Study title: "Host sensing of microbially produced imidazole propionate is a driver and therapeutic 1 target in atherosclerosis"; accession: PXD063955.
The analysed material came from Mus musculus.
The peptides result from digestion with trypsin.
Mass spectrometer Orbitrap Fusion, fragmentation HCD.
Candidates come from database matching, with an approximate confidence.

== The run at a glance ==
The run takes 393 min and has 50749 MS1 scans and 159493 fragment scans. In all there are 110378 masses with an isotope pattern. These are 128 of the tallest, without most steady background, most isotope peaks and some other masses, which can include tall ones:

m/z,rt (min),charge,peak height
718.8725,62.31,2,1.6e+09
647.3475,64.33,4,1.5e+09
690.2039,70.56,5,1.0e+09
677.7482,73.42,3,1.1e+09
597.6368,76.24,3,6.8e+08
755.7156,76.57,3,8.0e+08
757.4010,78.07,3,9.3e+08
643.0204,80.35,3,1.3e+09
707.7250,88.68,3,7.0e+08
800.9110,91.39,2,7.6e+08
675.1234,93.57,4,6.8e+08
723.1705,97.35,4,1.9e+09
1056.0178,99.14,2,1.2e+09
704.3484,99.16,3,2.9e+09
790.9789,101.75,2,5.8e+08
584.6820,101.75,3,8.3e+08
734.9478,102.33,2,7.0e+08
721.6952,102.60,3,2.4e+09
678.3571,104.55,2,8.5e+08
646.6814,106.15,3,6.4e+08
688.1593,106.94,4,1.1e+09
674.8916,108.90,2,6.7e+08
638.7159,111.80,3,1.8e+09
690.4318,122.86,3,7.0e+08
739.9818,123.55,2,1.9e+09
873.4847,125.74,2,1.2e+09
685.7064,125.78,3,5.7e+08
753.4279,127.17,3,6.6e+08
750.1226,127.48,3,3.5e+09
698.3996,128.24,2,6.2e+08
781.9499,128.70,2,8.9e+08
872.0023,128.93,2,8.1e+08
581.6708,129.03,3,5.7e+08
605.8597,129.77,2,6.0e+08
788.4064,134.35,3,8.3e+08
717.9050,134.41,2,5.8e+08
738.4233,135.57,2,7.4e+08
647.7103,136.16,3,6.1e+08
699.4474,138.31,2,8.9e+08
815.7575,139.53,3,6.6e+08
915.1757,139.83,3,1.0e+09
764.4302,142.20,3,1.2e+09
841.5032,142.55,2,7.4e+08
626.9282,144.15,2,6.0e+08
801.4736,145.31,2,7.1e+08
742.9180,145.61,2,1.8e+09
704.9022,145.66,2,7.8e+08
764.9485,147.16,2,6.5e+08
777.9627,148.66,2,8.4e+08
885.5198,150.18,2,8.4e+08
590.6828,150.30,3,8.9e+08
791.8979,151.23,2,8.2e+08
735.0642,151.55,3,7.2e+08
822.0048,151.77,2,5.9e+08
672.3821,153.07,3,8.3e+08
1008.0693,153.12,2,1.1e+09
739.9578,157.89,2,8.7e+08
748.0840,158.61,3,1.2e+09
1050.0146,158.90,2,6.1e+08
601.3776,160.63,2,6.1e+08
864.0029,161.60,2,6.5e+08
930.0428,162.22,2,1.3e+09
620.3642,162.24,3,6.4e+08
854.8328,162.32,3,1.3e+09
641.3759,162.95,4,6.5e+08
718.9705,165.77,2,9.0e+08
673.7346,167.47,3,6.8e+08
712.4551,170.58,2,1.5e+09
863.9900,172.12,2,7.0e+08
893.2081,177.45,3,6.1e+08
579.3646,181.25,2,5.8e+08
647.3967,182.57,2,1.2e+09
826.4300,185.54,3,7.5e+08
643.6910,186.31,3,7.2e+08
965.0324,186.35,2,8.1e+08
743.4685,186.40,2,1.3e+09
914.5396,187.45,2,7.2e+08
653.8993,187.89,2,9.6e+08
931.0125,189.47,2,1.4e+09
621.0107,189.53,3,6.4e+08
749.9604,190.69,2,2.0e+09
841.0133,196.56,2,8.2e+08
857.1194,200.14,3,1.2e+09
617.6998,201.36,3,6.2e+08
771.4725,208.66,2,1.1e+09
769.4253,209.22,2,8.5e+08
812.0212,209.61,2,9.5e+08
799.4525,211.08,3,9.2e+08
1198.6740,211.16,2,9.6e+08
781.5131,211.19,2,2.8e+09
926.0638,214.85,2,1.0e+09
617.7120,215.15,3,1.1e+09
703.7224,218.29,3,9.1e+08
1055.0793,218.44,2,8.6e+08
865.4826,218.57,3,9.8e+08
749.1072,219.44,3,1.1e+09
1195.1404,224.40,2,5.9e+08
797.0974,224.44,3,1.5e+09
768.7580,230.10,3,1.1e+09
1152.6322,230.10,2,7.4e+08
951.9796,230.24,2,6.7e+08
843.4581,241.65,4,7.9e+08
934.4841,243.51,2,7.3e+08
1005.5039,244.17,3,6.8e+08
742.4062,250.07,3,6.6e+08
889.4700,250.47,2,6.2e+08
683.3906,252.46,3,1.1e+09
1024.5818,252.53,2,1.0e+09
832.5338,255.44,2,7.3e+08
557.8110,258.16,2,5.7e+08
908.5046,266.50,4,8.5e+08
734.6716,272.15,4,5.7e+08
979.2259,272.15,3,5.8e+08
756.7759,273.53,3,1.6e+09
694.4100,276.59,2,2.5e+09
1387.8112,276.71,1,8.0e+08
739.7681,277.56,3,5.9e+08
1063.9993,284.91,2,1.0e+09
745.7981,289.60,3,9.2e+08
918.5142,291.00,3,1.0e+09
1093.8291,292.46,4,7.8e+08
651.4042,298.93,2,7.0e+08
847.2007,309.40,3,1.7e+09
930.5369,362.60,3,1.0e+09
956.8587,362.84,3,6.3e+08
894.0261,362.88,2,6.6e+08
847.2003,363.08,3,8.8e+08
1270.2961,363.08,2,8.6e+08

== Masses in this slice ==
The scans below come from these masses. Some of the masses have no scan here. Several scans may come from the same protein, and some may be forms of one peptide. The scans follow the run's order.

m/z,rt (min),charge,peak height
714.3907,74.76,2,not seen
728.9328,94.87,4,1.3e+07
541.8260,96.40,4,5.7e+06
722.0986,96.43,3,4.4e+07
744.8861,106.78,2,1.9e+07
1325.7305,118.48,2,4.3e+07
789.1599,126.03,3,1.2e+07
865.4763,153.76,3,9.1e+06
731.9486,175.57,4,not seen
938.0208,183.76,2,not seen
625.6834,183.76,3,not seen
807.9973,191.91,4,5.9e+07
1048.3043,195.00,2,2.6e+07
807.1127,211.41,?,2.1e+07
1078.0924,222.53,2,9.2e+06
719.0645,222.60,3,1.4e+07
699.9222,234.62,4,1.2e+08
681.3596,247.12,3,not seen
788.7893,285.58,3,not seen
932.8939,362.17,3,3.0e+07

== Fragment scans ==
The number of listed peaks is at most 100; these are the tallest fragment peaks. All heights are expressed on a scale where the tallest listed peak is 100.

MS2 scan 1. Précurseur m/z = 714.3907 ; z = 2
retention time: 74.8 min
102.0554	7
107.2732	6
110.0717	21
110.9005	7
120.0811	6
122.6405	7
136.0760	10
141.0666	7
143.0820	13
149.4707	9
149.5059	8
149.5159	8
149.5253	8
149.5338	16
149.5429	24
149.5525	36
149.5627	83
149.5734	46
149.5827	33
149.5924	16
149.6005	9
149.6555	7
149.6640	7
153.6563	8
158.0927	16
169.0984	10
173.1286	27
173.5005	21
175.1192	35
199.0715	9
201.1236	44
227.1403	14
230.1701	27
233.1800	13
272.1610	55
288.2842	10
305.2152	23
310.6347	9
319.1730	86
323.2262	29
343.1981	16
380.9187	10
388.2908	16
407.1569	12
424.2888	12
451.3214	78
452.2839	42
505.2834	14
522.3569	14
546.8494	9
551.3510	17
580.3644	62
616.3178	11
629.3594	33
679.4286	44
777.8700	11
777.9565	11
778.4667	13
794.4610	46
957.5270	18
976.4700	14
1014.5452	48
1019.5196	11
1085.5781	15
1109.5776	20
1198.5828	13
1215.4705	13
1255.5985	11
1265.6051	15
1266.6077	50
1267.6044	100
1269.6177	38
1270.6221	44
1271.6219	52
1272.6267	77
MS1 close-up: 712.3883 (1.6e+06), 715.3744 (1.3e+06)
Assigned peaks: 102.0554 immonium E | 136.0760 immonium Y | 173.1286 a2 | 201.1236 b2 | 272.1610 b3 | 305.2152 whole tag | 343.1981 b4 | 407.1569 int. AGYD | 451.3214 y1 | 580.3644 y2 | 679.4286 y3 | 794.4610 y4 | 957.5270 y5 | 1014.5452 y6 | 1085.5781 y7
First choice: SLAAAGYDVEK(tmtpro) - 99%

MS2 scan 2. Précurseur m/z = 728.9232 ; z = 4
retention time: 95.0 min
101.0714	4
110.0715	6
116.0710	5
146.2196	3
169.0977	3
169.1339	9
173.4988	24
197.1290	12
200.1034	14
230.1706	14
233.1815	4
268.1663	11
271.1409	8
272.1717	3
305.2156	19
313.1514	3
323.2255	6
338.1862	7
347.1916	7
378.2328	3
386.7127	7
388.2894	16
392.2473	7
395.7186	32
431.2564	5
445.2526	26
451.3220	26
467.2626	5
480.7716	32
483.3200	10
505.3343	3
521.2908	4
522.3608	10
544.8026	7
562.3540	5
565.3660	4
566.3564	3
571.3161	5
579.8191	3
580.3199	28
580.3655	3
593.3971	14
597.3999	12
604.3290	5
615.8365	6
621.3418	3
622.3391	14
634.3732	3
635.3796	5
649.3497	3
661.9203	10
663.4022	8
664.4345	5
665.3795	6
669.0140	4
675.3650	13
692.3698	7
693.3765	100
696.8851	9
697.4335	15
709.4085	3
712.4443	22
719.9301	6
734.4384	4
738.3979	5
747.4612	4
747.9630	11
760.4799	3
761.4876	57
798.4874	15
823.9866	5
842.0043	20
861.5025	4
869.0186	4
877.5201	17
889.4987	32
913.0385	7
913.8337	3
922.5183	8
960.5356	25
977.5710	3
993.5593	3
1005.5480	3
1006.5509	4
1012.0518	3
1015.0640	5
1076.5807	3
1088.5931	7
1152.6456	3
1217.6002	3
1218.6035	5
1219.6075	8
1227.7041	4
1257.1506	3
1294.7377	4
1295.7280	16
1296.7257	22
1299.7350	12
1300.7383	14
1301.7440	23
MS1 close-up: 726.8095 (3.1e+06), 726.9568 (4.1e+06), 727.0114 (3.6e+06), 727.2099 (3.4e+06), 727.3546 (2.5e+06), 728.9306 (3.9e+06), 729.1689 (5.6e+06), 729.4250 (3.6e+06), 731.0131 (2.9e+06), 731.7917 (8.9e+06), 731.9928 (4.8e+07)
Assigned peaks: 101.0714 immonium Q | 169.0977 int. AP | 169.1339 int. PV-CO | 197.1290 int. PV | 200.1034 int. AQ | 268.1663 int. APV | 271.1409 int. AQA | 305.2156 whole tag | 392.2473 b1 | 451.3220 y1 | 467.2626 int. PVAQA | 505.3343 y2-NH3 | 521.2908 b2 | 522.3608 y2 | 562.3540 int. EK(tmtpro) | 593.3971 y3 | 597.3999 y6²⁺ | 604.3290 b3-H2O | 622.3391 b3 | 661.9203 y7²⁺ | 663.4022 int. TEK(tmtpro) | 664.4345 y4 | 665.3795 a4 | 675.3650 b4-H2O | 693.3765 b4 | 712.4443 y8²⁺ | 734.4384 int. ATEK(tmtpro) | 747.9630 y9²⁺ | 761.4876 y5 | 798.4874 y10²⁺ | 842.0043 y11²⁺ | 861.5025 a6 | 877.5201 y12²⁺ | 889.4987 b6 | 913.0385 y13²⁺ | 960.5356 b7 | 1088.5931 b8
First choice: (tmtpro)-SETAPVAQAASTATEK(tmtpro)PAAAK(tmtpro) - 90%
Likely co-fragmented peptide: (tmtpro)-SLEIEEK(tmtpro) [z=2] - 580.3655 y2 | 634.3732 b3 | 709.4085 y3 | 747.4612 b4 | 1005.5480 b6

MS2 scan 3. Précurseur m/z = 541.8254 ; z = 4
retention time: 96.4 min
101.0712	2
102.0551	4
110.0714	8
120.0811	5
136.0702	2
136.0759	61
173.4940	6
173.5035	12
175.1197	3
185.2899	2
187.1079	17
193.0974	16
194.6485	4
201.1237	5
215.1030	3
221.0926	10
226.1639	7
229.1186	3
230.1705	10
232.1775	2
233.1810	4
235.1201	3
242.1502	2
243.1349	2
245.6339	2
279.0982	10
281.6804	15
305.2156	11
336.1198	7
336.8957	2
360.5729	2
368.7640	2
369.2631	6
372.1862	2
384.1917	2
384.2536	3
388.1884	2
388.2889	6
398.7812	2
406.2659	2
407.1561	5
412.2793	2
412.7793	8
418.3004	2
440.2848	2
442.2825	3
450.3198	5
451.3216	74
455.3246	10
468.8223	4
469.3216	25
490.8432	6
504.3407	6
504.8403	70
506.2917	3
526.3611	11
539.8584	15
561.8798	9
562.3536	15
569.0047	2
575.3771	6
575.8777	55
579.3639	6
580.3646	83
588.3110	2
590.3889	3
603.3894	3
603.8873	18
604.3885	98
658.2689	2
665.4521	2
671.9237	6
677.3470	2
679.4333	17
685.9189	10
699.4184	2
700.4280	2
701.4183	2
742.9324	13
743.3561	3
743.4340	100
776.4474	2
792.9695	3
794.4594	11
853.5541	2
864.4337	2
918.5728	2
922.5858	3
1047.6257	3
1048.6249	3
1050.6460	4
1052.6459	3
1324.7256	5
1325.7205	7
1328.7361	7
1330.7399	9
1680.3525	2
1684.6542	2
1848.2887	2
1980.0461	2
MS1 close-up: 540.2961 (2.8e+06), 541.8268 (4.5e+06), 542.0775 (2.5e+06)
Against scan 1, this peptide measures about 736.51 Da heavier. Shared peaks include that scan's y1, y2, y3 and y4.
Assigned peaks: 102.0551 immonium E | 136.0759 immonium Y | 187.1079 int. DV-CO | 193.0974 int. GY-CO | 201.1237 int. SL | 215.1030 int. DV | 221.0926 int. GY | 226.1639 y1²⁺ | 229.1186 int. VE | 279.0982 int. YD | 281.6804 y2-H2O²⁺ | 305.2156 whole tag | 336.1198 int. GYD | 369.2631 b1²⁺ | 407.1561 int. AGYD | 412.7793 b2²⁺ | 451.3216 y1 | 469.3216 b3²⁺ | 504.8403 b4²⁺ | 562.3536 y2-H2O | 575.8777 b6²⁺ | 580.3646 y2 | 604.3885 b7²⁺ | 679.4333 y3 | 685.9189 b8²⁺ | 743.4340 b9²⁺ | 776.4474 y4-H2O | 792.9695 b10²⁺ | 794.4594 y4
First choice: (tmtpro)-K(tmtpro)SLAAAGYDVEK(tmtpro) - 99%

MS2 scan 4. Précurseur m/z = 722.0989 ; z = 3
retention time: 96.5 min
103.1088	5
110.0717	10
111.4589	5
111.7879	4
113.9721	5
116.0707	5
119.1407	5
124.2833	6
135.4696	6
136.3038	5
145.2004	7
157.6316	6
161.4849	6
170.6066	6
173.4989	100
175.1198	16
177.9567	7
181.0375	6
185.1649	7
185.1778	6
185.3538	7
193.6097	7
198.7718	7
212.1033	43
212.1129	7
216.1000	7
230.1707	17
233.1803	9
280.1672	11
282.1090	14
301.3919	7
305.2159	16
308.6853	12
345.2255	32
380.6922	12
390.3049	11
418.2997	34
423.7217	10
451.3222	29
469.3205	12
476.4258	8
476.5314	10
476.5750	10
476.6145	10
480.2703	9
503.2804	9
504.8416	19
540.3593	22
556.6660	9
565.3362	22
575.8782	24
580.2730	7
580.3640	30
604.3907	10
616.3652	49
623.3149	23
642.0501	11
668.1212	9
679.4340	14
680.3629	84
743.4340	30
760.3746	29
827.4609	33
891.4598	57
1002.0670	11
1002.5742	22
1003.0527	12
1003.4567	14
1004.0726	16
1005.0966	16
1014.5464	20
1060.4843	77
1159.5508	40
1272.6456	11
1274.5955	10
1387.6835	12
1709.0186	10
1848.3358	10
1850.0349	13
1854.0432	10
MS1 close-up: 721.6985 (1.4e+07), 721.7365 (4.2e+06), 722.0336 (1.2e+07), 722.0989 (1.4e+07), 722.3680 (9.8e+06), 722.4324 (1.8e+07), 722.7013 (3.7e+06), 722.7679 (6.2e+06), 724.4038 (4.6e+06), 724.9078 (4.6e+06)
Same neutral mass as scan 3, at another charge and at about the same time. The peaks in common include that scan's b3²⁺, b4²⁺, b6²⁺, b7²⁺, b9²⁺, y1, y2 and y3.
Assigned peaks: 305.2159 whole tag | 451.3222 y1 | 469.3205 b3²⁺ | 504.8416 b4²⁺ | 540.3593 b5²⁺ | 575.8782 b6²⁺ | 580.3640 y2 | 604.3907 b7²⁺ | 679.4340 y3 | 743.4340 b9²⁺ | 1014.5464 y6
First choice: (tmtpro)-K(tmtpro)SLAAAGYDVEK(tmtpro) - 99%
Likely co-fragmented peptide: (tmtpro)-IM(ox)DPNIVGNEHYDVAR [z=3] - 175.1198 y1 | 345.2255 y3 | 565.3362 b2 | 623.3149 y5 | 680.3629 b3 | 760.3746 y6 | 891.4598 b5 | 1003.4567 y8 | 1060.4843 y9 | 1159.5508 y10 | 1272.6456 y11

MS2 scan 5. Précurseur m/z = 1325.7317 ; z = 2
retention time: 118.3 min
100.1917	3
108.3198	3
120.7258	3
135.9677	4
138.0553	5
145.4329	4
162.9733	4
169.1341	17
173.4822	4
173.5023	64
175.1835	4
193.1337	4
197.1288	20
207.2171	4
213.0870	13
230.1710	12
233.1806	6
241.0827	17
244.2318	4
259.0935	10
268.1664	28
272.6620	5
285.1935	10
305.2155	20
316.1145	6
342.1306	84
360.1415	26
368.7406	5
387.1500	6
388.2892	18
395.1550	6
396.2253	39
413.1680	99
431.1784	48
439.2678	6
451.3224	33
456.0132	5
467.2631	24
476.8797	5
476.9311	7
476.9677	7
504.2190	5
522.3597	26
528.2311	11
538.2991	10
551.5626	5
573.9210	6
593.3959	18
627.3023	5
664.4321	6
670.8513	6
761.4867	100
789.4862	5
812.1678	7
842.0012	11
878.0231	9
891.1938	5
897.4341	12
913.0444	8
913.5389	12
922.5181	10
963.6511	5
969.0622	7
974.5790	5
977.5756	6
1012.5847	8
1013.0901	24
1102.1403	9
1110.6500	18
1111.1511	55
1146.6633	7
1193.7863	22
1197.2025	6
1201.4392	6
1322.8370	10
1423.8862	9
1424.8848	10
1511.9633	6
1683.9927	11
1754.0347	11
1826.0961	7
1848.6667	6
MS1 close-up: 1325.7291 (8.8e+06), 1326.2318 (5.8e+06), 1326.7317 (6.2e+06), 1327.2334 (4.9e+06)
Against scan 2, the neutral mass is about 262.21 Da lighter. Shared peaks include that scan's y1, y2, y3, y4, y5, y11²⁺ and y13²⁺.
Assigned peaks: 169.1341 int. PV-CO | 197.1288 int. PV | 241.0827 b2-H2O | 259.0935 b2 | 268.1664 int. APV | 305.2155 whole tag | 342.1306 b3-H2O | 360.1415 b3 | 396.2253 int. PVAQ | 413.1680 b4-H2O | 431.1784 b4 | 451.3224 y1 | 467.2631 int. PVAQA | 522.3597 y2 | 528.2311 b5 | 538.2991 int. PVAQAA | 593.3959 y3 | 627.3023 b6 | 664.4321 y4 | 761.4867 y5 | 789.4862 y10-H2O²⁺ | 842.0012 y11²⁺ | 897.4341 b9 | 913.0444 y13²⁺ | 913.5389 y13²⁺ iso1 | 1012.5847 y15²⁺ | 1102.1403 y17-NH3²⁺ | 1110.6500 y17²⁺ | 1193.7863 y6 | 1322.8370 y7 | 1423.8862 y8 | 1424.8848 y8 iso1 | 1754.0347 y12
First choice: (ac)-SETAPVAQAASTATEK(tmtpro)PAAAK(tmtpro) - 99%

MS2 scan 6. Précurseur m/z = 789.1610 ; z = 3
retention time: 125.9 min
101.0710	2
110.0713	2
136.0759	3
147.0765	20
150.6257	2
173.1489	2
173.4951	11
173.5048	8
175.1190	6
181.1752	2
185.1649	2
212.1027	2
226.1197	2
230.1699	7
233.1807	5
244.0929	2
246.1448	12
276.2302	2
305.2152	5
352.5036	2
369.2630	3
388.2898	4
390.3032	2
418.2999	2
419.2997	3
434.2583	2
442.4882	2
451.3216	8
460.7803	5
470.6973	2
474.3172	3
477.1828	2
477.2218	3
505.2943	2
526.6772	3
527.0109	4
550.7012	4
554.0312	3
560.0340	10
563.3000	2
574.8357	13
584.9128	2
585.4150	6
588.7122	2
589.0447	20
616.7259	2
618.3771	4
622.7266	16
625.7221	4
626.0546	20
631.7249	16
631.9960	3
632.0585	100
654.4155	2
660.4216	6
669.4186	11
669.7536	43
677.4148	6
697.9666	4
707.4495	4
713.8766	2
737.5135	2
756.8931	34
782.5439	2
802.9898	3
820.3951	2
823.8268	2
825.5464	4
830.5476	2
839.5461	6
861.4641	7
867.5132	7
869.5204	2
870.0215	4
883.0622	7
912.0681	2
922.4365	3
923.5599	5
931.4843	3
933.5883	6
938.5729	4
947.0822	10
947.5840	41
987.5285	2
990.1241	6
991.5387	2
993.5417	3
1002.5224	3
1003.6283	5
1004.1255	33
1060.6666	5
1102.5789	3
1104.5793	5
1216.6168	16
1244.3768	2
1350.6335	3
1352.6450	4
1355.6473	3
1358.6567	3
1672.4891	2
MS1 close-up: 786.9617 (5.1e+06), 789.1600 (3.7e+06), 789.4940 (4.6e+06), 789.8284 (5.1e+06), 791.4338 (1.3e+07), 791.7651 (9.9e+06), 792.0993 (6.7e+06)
Assigned peaks: 101.0710 immonium Q | 147.0765 y1 | 226.1197 int. PAG | 246.1448 y2 | 305.2152 whole tag | 369.2630 b1²⁺ | 585.4150 b2²⁺ | 697.9666 b5²⁺ | 737.5135 b1 | 830.5476 b8-H2O²⁺ | 839.5461 b8²⁺ | 883.0622 b9²⁺ | 938.5729 b10-H2O²⁺ | 947.5840 b10²⁺ | 1004.1255 b11²⁺ | 1060.6666 b12²⁺
First choice: (tmtpro)-K(tmtpro)K(tmtpro)PAGPSVSELIVQ - 99%

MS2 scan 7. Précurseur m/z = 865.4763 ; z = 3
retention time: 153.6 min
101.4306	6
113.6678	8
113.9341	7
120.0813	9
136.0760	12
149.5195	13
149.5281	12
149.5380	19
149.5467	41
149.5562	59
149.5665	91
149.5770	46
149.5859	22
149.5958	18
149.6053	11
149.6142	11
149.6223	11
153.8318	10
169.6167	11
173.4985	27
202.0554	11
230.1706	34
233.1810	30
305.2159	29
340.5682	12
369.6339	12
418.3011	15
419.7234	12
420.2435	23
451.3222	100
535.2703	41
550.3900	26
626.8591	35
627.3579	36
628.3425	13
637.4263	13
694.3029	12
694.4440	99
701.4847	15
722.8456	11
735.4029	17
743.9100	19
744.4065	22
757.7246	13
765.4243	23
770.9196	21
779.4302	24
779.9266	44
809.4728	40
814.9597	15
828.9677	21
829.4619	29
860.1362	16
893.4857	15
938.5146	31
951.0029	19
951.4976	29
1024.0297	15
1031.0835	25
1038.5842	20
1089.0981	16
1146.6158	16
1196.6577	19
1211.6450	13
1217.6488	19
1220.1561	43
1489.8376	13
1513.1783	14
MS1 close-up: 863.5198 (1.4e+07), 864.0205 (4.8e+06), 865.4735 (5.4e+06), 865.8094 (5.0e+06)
Assigned peaks: 120.0813 immonium F | 305.2159 whole tag | 420.2435 b1 | 451.3222 y1 | 535.2703 b2 | 550.3900 y2 | 626.8591 b6²⁺ | 627.3579 b6²⁺ iso1 | 637.4263 y3 | 694.4440 y4 | 735.4029 b8-NH3²⁺ | 743.9100 b8²⁺ | 744.4065 b8²⁺ iso1 | 770.9196 b9-NH3²⁺ | 779.4302 b9²⁺ | 779.9266 b9²⁺ iso1 | 809.4728 y5 | 828.9677 b10²⁺ | 829.4619 b10²⁺ iso1 | 893.4857 b11²⁺ | 938.5146 y6 | 951.0029 b12²⁺ | 951.4976 b12²⁺ iso1
First choice: (tmtpro)-DDGK(tmtpro)LDFSAVEN(deam)GSVK(tmtpro) - 99%

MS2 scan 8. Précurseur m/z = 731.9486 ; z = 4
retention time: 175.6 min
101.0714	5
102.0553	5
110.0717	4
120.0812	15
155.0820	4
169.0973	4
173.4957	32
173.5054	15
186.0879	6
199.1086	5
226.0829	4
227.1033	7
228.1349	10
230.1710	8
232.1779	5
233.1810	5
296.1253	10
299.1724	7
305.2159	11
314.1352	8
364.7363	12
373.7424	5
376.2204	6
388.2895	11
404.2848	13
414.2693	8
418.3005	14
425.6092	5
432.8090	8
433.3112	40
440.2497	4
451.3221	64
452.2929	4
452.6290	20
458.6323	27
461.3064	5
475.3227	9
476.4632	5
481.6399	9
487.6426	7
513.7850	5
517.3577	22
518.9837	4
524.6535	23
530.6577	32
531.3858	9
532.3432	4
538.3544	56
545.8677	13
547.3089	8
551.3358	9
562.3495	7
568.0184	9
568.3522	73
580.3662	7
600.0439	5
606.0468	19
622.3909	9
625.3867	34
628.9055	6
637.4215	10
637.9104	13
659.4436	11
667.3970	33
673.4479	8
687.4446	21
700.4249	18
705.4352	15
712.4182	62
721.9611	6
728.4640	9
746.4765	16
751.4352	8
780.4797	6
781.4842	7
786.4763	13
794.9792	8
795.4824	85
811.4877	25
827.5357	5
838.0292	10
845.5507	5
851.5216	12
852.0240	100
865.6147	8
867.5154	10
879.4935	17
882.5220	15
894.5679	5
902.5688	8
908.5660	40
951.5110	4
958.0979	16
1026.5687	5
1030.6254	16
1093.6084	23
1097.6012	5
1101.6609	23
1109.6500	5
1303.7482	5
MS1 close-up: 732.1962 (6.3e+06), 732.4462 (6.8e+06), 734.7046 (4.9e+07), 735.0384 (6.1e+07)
Assigned peaks: 101.0714 immonium Q | 102.0553 immonium E | 155.0820 int. GP | 169.0973 int. PA | 228.1349 int. VQ | 299.1724 int. VQA | 305.2159 whole tag | 425.6092 b7³⁺ | 433.3112 b1 | 451.3221 y1 | 458.6323 b8³⁺ | 487.6426 b9³⁺ | 517.3577 b4²⁺ | 530.6577 b10³⁺ | 538.3544 y2 | 545.8677 b5²⁺ | 568.3522 b11³⁺ | 606.0468 b12³⁺ | 625.3867 y3 | 628.9055 b7-H2O²⁺ | 637.9104 b7²⁺ | 687.4446 b8²⁺ | 705.4352 b15³⁺ | 712.4182 y4 | 721.9611 b9-H2O²⁺ | 786.4763 b10-H2O²⁺ | 795.4824 b10²⁺ | 811.4877 y5 | 852.0240 b11²⁺ | 865.6147 b2 | 882.5220 y6 | 908.5660 b12²⁺ | 958.0979 b13²⁺ | 1109.6500 y8
First choice: (tmtpro)-KK(tmtpro)PAGPSVSELIVQAVSSSK(tmtpro) - 95%

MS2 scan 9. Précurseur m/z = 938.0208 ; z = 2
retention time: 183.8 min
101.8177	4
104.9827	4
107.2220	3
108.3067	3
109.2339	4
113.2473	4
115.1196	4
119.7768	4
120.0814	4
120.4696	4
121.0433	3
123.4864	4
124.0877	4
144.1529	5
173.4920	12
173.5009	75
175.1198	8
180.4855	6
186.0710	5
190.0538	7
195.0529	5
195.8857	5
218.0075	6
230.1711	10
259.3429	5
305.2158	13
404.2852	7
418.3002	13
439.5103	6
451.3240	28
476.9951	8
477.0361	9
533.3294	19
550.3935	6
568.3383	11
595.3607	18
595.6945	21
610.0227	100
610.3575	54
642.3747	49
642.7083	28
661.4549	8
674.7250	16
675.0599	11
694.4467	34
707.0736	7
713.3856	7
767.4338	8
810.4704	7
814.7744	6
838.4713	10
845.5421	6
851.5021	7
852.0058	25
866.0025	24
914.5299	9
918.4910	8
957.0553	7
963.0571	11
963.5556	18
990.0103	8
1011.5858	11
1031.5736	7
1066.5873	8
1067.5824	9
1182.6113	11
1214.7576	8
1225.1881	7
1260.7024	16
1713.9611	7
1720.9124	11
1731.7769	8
Relative to scan 7, this peptide measures about 719.38 Da lighter. Recurring here: that scan's y1, y2 and y4.
Assigned peaks: 120.0814 immonium F | 305.2158 whole tag | 418.3002 b1 | 451.3240 y1 | 533.3294 b2 | 550.3935 y2 | 694.4467 y4 | 767.4338 b4 | 810.4704 a5 | 838.4713 b5 | 1066.5873 b7 | 1067.5824 b7 iso1
First choice: (tmtpro)-LDFSAVEN(deam)GSVK(tmtpro) - 80%

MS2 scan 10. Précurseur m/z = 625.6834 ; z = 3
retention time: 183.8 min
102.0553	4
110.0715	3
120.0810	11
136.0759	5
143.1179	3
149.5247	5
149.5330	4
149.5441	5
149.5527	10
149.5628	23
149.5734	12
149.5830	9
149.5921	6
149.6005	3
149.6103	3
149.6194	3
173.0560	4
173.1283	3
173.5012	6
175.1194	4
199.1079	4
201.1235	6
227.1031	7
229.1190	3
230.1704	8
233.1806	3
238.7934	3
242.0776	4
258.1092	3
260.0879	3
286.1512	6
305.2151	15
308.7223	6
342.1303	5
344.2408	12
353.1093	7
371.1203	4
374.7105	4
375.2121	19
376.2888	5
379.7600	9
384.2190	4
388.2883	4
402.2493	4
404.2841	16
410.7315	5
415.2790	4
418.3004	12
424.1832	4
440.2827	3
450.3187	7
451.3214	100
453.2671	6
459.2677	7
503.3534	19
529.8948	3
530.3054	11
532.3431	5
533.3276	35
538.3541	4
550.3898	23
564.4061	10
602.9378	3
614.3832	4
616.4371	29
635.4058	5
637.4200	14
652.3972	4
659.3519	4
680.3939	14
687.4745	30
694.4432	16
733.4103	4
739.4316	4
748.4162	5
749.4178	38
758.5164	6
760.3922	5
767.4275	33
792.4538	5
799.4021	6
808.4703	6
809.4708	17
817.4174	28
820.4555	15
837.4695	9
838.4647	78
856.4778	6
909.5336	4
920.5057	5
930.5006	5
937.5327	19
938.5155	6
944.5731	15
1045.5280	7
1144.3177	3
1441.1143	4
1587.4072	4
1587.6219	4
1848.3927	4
Relative to scan 7, the neutral mass is about 719.38 Da lighter. The peaks in common include scan 7's y1, y2, y3, y4, y5 and y6.
Assigned peaks: 102.0553 immonium E | 120.0810 immonium F | 173.0560 int. N(deam)G | 201.1235 int. VE-CO | 229.1190 int. VE | 242.0776 int. N(deam)GS-H2O | 260.0879 int. N(deam)GS | 305.2151 whole tag | 418.3004 b1 | 451.3214 y1 | 533.3276 b2 | 550.3898 y2 | 637.4200 y3 | 652.3972 a3 | 680.3939 b3 | 694.4432 y4 | 739.4316 a4 | 749.4178 b4-H2O | 767.4275 b4 | 809.4708 y5 | 820.4555 b5-H2O | 838.4647 b5 | 909.5336 a6 | 920.5057 y6-H2O | 937.5327 b6 | 938.5155 y6
First choice: (tmtpro)-LDFSAVEN(deam)GSVK(tmtpro) - 90%

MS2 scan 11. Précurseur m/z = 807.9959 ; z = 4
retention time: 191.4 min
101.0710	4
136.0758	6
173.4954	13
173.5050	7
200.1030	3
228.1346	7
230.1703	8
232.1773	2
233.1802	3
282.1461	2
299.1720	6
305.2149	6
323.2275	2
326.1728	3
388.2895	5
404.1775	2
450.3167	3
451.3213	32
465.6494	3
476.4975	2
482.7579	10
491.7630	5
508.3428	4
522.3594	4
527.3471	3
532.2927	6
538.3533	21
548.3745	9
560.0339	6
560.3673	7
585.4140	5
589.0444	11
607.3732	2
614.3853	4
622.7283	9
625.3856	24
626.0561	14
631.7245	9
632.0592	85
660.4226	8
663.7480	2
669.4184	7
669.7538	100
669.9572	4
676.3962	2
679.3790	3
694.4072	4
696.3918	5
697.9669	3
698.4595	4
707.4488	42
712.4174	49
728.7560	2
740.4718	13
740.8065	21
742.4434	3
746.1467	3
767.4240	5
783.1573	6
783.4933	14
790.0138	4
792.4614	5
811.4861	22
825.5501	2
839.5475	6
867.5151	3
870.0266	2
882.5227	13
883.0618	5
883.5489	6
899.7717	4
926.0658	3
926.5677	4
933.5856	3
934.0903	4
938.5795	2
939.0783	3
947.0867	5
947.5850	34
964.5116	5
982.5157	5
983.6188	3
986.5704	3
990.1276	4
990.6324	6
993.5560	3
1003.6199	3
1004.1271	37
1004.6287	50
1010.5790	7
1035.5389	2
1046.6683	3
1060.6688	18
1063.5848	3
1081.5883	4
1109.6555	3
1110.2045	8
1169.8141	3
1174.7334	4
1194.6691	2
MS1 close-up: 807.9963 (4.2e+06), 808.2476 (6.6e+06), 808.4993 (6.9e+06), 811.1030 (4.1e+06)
Compared with scan 8, the neutral mass is about 304.19 Da heavier. Shared peaks include that scan's y1, y2, y3, y4, y5, y6 and y8. Shifted by that mass, divided by the ion's charge: scan 8's b2 to 1169.8141, b5²⁺ to 697.9669, b7²⁺ to 790.0138, b8²⁺ to 839.5475, b8³⁺ to 560.0339.
Assigned peaks: 101.0710 immonium Q | 200.1030 int. QA | 228.1346 int. VQ | 299.1720 int. VQA | 305.2149 whole tag | 451.3213 y1 | 465.6494 b5³⁺ | 538.3533 y2 | 560.0339 b8³⁺ | 560.3673 b8³⁺ iso1 | 585.4140 b2²⁺ | 589.0444 b9³⁺ | 607.3732 y3-H2O | 625.3856 y3 | 632.0592 b10³⁺ | 669.7538 b11³⁺ | 694.4072 y4-H2O | 697.9669 b5²⁺ | 707.4488 b12³⁺ | 712.4174 y4 | 740.4718 b13³⁺ | 740.8065 b13³⁺ iso1 | 783.1573 b14³⁺ | 783.4933 b14³⁺ iso1 | 790.0138 b7²⁺ | 811.4861 y5 | 839.5475 b8²⁺ | 882.5227 y6 | 883.0618 b9²⁺ | 938.5795 b10-H2O²⁺ | 939.0783 b10-NH3²⁺ | 947.5850 b10²⁺ | 993.5560 y7-NH3 | 1004.1271 b11²⁺ | 1004.6287 b11²⁺ iso1 | 1010.5790 y7 | 1060.6688 b12²⁺ | 1109.6555 y8 | 1110.2045 b13²⁺ | 1169.8141 b2
First choice: (tmtpro)-K(tmtpro)K(tmtpro)PAGPSVSELIVQAVSSSK(tmtpro) - 99%
Likely co-fragmented peptide: (tmtpro)-TC(cam)LLNETGDEPFQYK(tmtpro) [z=3] - 614.3853 y2 | 679.3790 b3 | 742.4434 y3 | 792.4614 b4 | 986.5704 y5

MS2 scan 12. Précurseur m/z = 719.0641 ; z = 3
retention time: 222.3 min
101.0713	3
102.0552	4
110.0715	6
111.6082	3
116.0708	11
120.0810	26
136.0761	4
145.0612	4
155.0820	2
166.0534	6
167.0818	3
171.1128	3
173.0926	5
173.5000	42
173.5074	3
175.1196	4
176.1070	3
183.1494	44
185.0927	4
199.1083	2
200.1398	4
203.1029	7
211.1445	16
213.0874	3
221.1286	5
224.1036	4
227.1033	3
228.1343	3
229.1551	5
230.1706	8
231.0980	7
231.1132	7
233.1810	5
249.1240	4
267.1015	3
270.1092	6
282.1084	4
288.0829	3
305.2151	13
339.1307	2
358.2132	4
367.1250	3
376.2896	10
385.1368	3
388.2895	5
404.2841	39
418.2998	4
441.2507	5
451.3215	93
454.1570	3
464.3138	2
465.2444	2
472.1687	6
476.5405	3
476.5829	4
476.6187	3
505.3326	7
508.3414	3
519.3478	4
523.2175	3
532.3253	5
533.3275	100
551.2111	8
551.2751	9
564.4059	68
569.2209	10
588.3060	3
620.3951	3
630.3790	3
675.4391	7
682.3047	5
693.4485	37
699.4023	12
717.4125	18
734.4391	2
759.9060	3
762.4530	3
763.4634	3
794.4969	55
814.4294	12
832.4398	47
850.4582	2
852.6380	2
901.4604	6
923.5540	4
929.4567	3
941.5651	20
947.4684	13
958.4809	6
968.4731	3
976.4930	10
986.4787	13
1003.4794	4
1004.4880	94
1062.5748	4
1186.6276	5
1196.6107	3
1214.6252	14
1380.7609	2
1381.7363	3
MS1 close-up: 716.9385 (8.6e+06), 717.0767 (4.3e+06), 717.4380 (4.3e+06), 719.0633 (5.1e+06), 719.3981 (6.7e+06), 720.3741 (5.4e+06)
Assigned peaks: 102.0552 immonium E | 120.0810 immonium F | 155.0820 int. GP | 167.0818 int. PS-H2O | 183.1494 int. PL-CO | 185.0927 int. PS | 199.1083 int. EP-CO | 203.1029 int. TE-CO | 211.1445 int. PL | 213.0874 int. TE-H2O | 221.1286 int. FT-CO | 227.1033 int. EP | 231.0980 int. TE | 231.1132 int. FT-H2O | 249.1240 int. FT | 270.1092 int. N(deam)GP | 288.0829 int. DN(deam)G | 305.2151 whole tag | 358.2132 int. PLF | 376.2896 a1 | 385.1368 int. DN(deam)GP | 404.2841 b1 | 451.3215 y1 | 472.1687 int. PSDN(deam)G | 505.3326 a2 | 533.3275 b2 | 564.4059 y2 | 569.2209 int. PSDN(deam)GP | 588.3060 int. PLFTE | 630.3790 b3 | 675.4391 y3-H2O | 693.4485 y3 | 699.4023 b4-H2O | 717.4125 b4 | 794.4969 y4 | 814.4294 b5-H2O | 832.4398 b5 | 923.5540 y5-H2O | 929.4567 b6-H2O | 941.5651 y5 | 947.4684 b6 | 976.4930 a7 | 986.4787 b7-H2O | 1004.4880 b7 | 1186.6276 a9 | 1196.6107 b9-H2O | 1214.6252 b9
First choice: (tmtpro)-VEPSDN(deam)GPLFTELK(tmtpro) - 99%

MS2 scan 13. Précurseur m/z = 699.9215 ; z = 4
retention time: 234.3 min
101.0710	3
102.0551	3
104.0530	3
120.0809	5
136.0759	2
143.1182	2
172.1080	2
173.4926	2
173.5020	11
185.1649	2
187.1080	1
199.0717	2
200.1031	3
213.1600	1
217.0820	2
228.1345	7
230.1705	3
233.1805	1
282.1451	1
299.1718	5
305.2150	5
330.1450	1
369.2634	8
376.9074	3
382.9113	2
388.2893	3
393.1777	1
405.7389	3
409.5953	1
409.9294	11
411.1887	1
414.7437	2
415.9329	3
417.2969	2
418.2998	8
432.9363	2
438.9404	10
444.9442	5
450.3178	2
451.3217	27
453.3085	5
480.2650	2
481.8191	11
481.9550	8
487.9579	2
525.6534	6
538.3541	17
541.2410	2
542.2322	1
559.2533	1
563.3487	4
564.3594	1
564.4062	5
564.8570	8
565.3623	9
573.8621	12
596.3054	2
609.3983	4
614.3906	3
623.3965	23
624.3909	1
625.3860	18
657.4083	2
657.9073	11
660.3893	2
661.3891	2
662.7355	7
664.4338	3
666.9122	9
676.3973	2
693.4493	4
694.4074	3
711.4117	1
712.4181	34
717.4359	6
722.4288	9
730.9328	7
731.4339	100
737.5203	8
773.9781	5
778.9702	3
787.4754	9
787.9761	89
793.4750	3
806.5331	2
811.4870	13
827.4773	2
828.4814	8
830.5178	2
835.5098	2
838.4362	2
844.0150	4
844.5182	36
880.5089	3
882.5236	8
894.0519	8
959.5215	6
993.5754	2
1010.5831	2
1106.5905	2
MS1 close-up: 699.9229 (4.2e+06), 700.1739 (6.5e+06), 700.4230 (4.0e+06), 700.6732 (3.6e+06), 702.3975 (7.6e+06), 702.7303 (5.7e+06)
Compared with scan 8, this peptide measures about 128.11 Da lighter. The peaks in common include scan 8's y1, y2, y3, y4, y5 and y6. Shifted by that mass, divided by the ion's charge: that scan's b2 to 737.5203 (b1 here), b4²⁺ to 453.3085 (b3²⁺ here), b5²⁺ to 481.8191 (b4²⁺ here), b7²⁺ to 573.8621 (b6²⁺ here), b8²⁺ to 623.3965 (b7²⁺ here).
Assigned peaks: 101.0710 immonium Q | 102.0551 immonium E | 172.1080 int. QA-CO | 185.1649 int. IV-CO | 187.1080 int. SV | 199.0717 int. SE-H2O | 200.1031 int. QA | 213.1600 int. IV | 217.0820 int. SE | 228.1345 int. VQ | 299.1718 int. VQA | 305.2150 whole tag | 369.2634 b1²⁺ | 451.3217 y1 | 453.3085 b3²⁺ | 481.8191 b4²⁺ | 538.3541 y2 | 564.8570 b6-H2O²⁺ | 565.3623 b6-H2O²⁺ iso1 | 573.8621 b6²⁺ | 614.3906 b7-H2O²⁺ | 623.3965 b7²⁺ | 625.3860 y3 | 657.9073 b8-H2O²⁺ | 666.9122 b8²⁺ | 694.4074 y4-H2O | 712.4181 y4 | 722.4288 b9-H2O²⁺ | 731.4339 b9²⁺ | 737.5203 b1 | 778.9702 b10-H2O²⁺ | 787.9761 b10²⁺ | 793.4750 y5-H2O | 811.4870 y5 | 835.5098 b11-H2O²⁺ | 844.5182 b11²⁺ | 882.5236 y6 | 894.0519 b12²⁺ | 1010.5831 y7
First choice: (tmtpro)-K(tmtpro)PAGPSVSELIVQAVSSSK(tmtpro) - 99%

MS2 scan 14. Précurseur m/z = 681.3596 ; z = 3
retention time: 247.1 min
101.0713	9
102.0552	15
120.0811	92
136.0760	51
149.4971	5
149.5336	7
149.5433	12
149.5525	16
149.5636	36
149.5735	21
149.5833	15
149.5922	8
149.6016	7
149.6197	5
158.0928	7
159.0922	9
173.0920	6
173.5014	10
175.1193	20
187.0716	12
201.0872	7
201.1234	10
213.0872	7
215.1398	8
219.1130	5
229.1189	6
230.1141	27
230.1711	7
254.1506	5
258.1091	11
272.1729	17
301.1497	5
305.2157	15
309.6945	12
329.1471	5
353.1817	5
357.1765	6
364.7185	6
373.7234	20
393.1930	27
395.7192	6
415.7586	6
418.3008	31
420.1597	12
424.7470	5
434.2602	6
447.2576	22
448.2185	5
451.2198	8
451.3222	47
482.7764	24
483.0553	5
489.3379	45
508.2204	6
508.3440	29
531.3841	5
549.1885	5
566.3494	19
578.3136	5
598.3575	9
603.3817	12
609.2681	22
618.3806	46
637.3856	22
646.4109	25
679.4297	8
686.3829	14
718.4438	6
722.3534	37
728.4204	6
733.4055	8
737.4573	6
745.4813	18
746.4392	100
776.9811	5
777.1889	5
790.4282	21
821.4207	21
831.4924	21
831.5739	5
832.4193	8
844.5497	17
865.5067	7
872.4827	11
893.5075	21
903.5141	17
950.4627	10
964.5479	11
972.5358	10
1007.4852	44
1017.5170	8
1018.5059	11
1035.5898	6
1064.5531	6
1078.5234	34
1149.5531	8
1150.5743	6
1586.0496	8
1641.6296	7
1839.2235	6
Assigned peaks: 101.0713 immonium Q | 102.0552 immonium E | 120.0811 immonium F | 158.0928 y1-NH3 | 175.1193 y1 | 258.1091 int. AGE | 305.2157 whole tag | 329.1471 int. AEQ | 357.1765 int. AGEV | 393.1930 y3 | 418.3008 b1 | 489.3379 b2 | 508.2204 y4 | 609.2681 y5 | 618.3806 b3 | 718.4438 a4 | 722.3534 y6 | 746.4392 b4 | 821.4207 y7 | 893.5075 b5 | 950.4627 y8 | 964.5479 b6 | 1007.4852 y9 | 1035.5898 b7 | 1078.5234 y10 | 1149.5531 y11
First choice: (tmtpro)-LAEQFAAGEVLTDMSR - 99%

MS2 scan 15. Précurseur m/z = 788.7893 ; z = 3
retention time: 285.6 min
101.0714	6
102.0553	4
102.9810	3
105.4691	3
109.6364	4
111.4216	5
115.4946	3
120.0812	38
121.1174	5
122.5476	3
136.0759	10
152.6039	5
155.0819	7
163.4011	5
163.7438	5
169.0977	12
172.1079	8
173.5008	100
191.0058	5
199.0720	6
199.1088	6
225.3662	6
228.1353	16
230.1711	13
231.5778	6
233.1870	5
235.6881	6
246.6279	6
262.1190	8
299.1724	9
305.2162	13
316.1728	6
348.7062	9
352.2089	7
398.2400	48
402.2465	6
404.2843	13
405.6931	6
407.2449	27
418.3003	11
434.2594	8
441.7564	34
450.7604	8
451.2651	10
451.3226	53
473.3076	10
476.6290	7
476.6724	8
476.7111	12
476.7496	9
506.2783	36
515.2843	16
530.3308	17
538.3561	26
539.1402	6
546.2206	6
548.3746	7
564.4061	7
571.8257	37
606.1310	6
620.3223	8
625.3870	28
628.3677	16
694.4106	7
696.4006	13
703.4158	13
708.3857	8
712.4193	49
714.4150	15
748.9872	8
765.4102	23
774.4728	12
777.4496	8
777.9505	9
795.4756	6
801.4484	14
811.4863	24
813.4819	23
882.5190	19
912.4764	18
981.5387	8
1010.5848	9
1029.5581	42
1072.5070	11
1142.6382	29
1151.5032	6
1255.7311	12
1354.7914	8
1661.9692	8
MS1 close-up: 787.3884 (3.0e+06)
Relative to scan 13, the neutral mass is about 432.31 Da lighter. The peaks in common include that scan's y1, y2, y3, y4, y5, y6 and y7.
Assigned peaks: 101.0714 immonium Q | 102.0553 immonium E | 299.1724 int. VQA | 305.2162 whole tag | 398.2400 int. VQAV | 451.3226 y1 | 473.3076 b2 | 530.3308 b3 | 538.3561 y2 | 625.3870 y3 | 694.4106 y4-H2O | 696.4006 b5-H2O | 712.4193 y4 | 714.4150 b5 | 795.4756 b6-H2O | 811.4863 y5 | 813.4819 b6 | 882.5190 y6 | 1010.5848 y7 | 1029.5581 b8 | 1142.6382 b9 | 1255.7311 b10 | 1354.7914 b11
First choice: (tmtpro)-PAGPSVSELIVQAVSSSK(tmtpro) - 99%

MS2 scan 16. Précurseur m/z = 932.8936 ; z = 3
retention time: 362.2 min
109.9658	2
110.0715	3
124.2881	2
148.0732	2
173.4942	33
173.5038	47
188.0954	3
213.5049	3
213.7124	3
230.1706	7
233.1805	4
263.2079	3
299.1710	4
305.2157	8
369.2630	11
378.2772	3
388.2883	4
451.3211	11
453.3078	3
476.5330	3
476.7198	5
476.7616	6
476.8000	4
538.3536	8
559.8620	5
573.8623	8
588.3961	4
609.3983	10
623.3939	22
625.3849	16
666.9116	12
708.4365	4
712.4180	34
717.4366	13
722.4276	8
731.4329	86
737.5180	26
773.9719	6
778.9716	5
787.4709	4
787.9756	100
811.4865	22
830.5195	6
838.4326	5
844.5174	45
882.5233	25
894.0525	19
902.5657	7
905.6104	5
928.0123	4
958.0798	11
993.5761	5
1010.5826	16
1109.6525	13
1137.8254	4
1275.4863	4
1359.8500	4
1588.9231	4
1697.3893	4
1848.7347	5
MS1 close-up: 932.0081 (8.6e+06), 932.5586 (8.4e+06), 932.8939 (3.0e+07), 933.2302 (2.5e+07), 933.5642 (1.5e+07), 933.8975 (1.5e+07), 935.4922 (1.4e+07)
Same neutral mass as scan 13, at another charge, but 128 min later. The peaks in common include that scan's b12²⁺, y1, y2, y3, y4, y5, y6 and y7.
Assigned peaks: 299.1710 int. VQA | 305.2157 whole tag | 369.2630 b1²⁺ | 451.3211 y1 | 453.3078 b3²⁺ | 538.3536 y2 | 573.8623 b6²⁺ | 623.3939 b7²⁺ | 625.3849 y3 | 666.9116 b8²⁺ | 712.4180 y4 | 722.4276 b9-H2O²⁺ | 731.4329 b9²⁺ | 737.5180 b1 | 778.9716 b10-H2O²⁺ | 787.9756 b10²⁺ | 811.4865 y5 | 844.5174 b11²⁺ | 882.5233 y6 | 894.0525 b12²⁺ | 905.6104 b3 | 958.0798 b13²⁺ | 1010.5826 y7 | 1109.6525 y8
First choice: (tmtpro)-K(tmtpro)PAGPSVSELIVQAVSSSK(tmtpro) - 99%

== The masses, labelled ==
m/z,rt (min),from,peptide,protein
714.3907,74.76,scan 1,SLAAAGYDVEK(tmtpro),H1-1
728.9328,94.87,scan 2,(tmtpro)-SETAPVAQAASTATEK(tmtpro)PAAAK(tmtpro),H1-1
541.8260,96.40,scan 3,(tmtpro)-K(tmtpro)SLAAAGYDVEK(tmtpro),H1-1
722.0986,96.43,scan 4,(tmtpro)-K(tmtpro)SLAAAGYDVEK(tmtpro),H1-1
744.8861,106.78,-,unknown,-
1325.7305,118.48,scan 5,(ac)-SETAPVAQAASTATEK(tmtpro)PAAAK(tmtpro),H1-1
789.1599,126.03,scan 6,(tmtpro)-K(tmtpro)K(tmtpro)PAGPSVSELIVQ,H1-1
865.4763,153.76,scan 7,(tmtpro)-DDGK(tmtpro)LDFSAVEN(deam)GSVK(tmtpro),Vrk1
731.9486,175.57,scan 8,(tmtpro)-KK(tmtpro)PAGPSVSELIVQAVSSSK(tmtpro),H1-1
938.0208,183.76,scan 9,(tmtpro)-LDFSAVEN(deam)GSVK(tmtpro) (uncertain),"Vrk1, if the peptide is right"
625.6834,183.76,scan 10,(tmtpro)-LDFSAVEN(deam)GSVK(tmtpro),Vrk1
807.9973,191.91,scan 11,(tmtpro)-K(tmtpro)K(tmtpro)PAGPSVSELIVQAVSSSK(tmtpro),H1-1
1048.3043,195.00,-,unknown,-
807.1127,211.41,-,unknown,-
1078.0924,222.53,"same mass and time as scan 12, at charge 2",(tmtpro)-VEPSDN(deam)GPLFTELK(tmtpro),Vrk1
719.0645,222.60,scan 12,(tmtpro)-VEPSDN(deam)GPLFTELK(tmtpro),Vrk1
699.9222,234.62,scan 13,(tmtpro)-K(tmtpro)PAGPSVSELIVQAVSSSK(tmtpro),H1-1
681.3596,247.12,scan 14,(tmtpro)-LAEQFAAGEVLTDMSR,Vrk1
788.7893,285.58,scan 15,(tmtpro)-PAGPSVSELIVQAVSSSK(tmtpro),H1-1
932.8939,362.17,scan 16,(tmtpro)-K(tmtpro)PAGPSVSELIVQAVSSSK(tmtpro),H1-1

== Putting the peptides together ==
- Scans 1, 2, 3, 4, 5, 6, 8, 11, 13, 15 and 16: 7 peptides of Histone H1.1 (H1-1, P43275). These scans cover residues 2-22, 35-54 and 66-77 of its 213 residues.
- Scans 7, 10, 12 and 14: 4 peptides of Serine/threonine-protein kinase VRK1 (Vrk1, Q80X41). These scans cover residues 19-34, 72-85 and 335-350 of its 440 residues. Scan 9 may belong here too.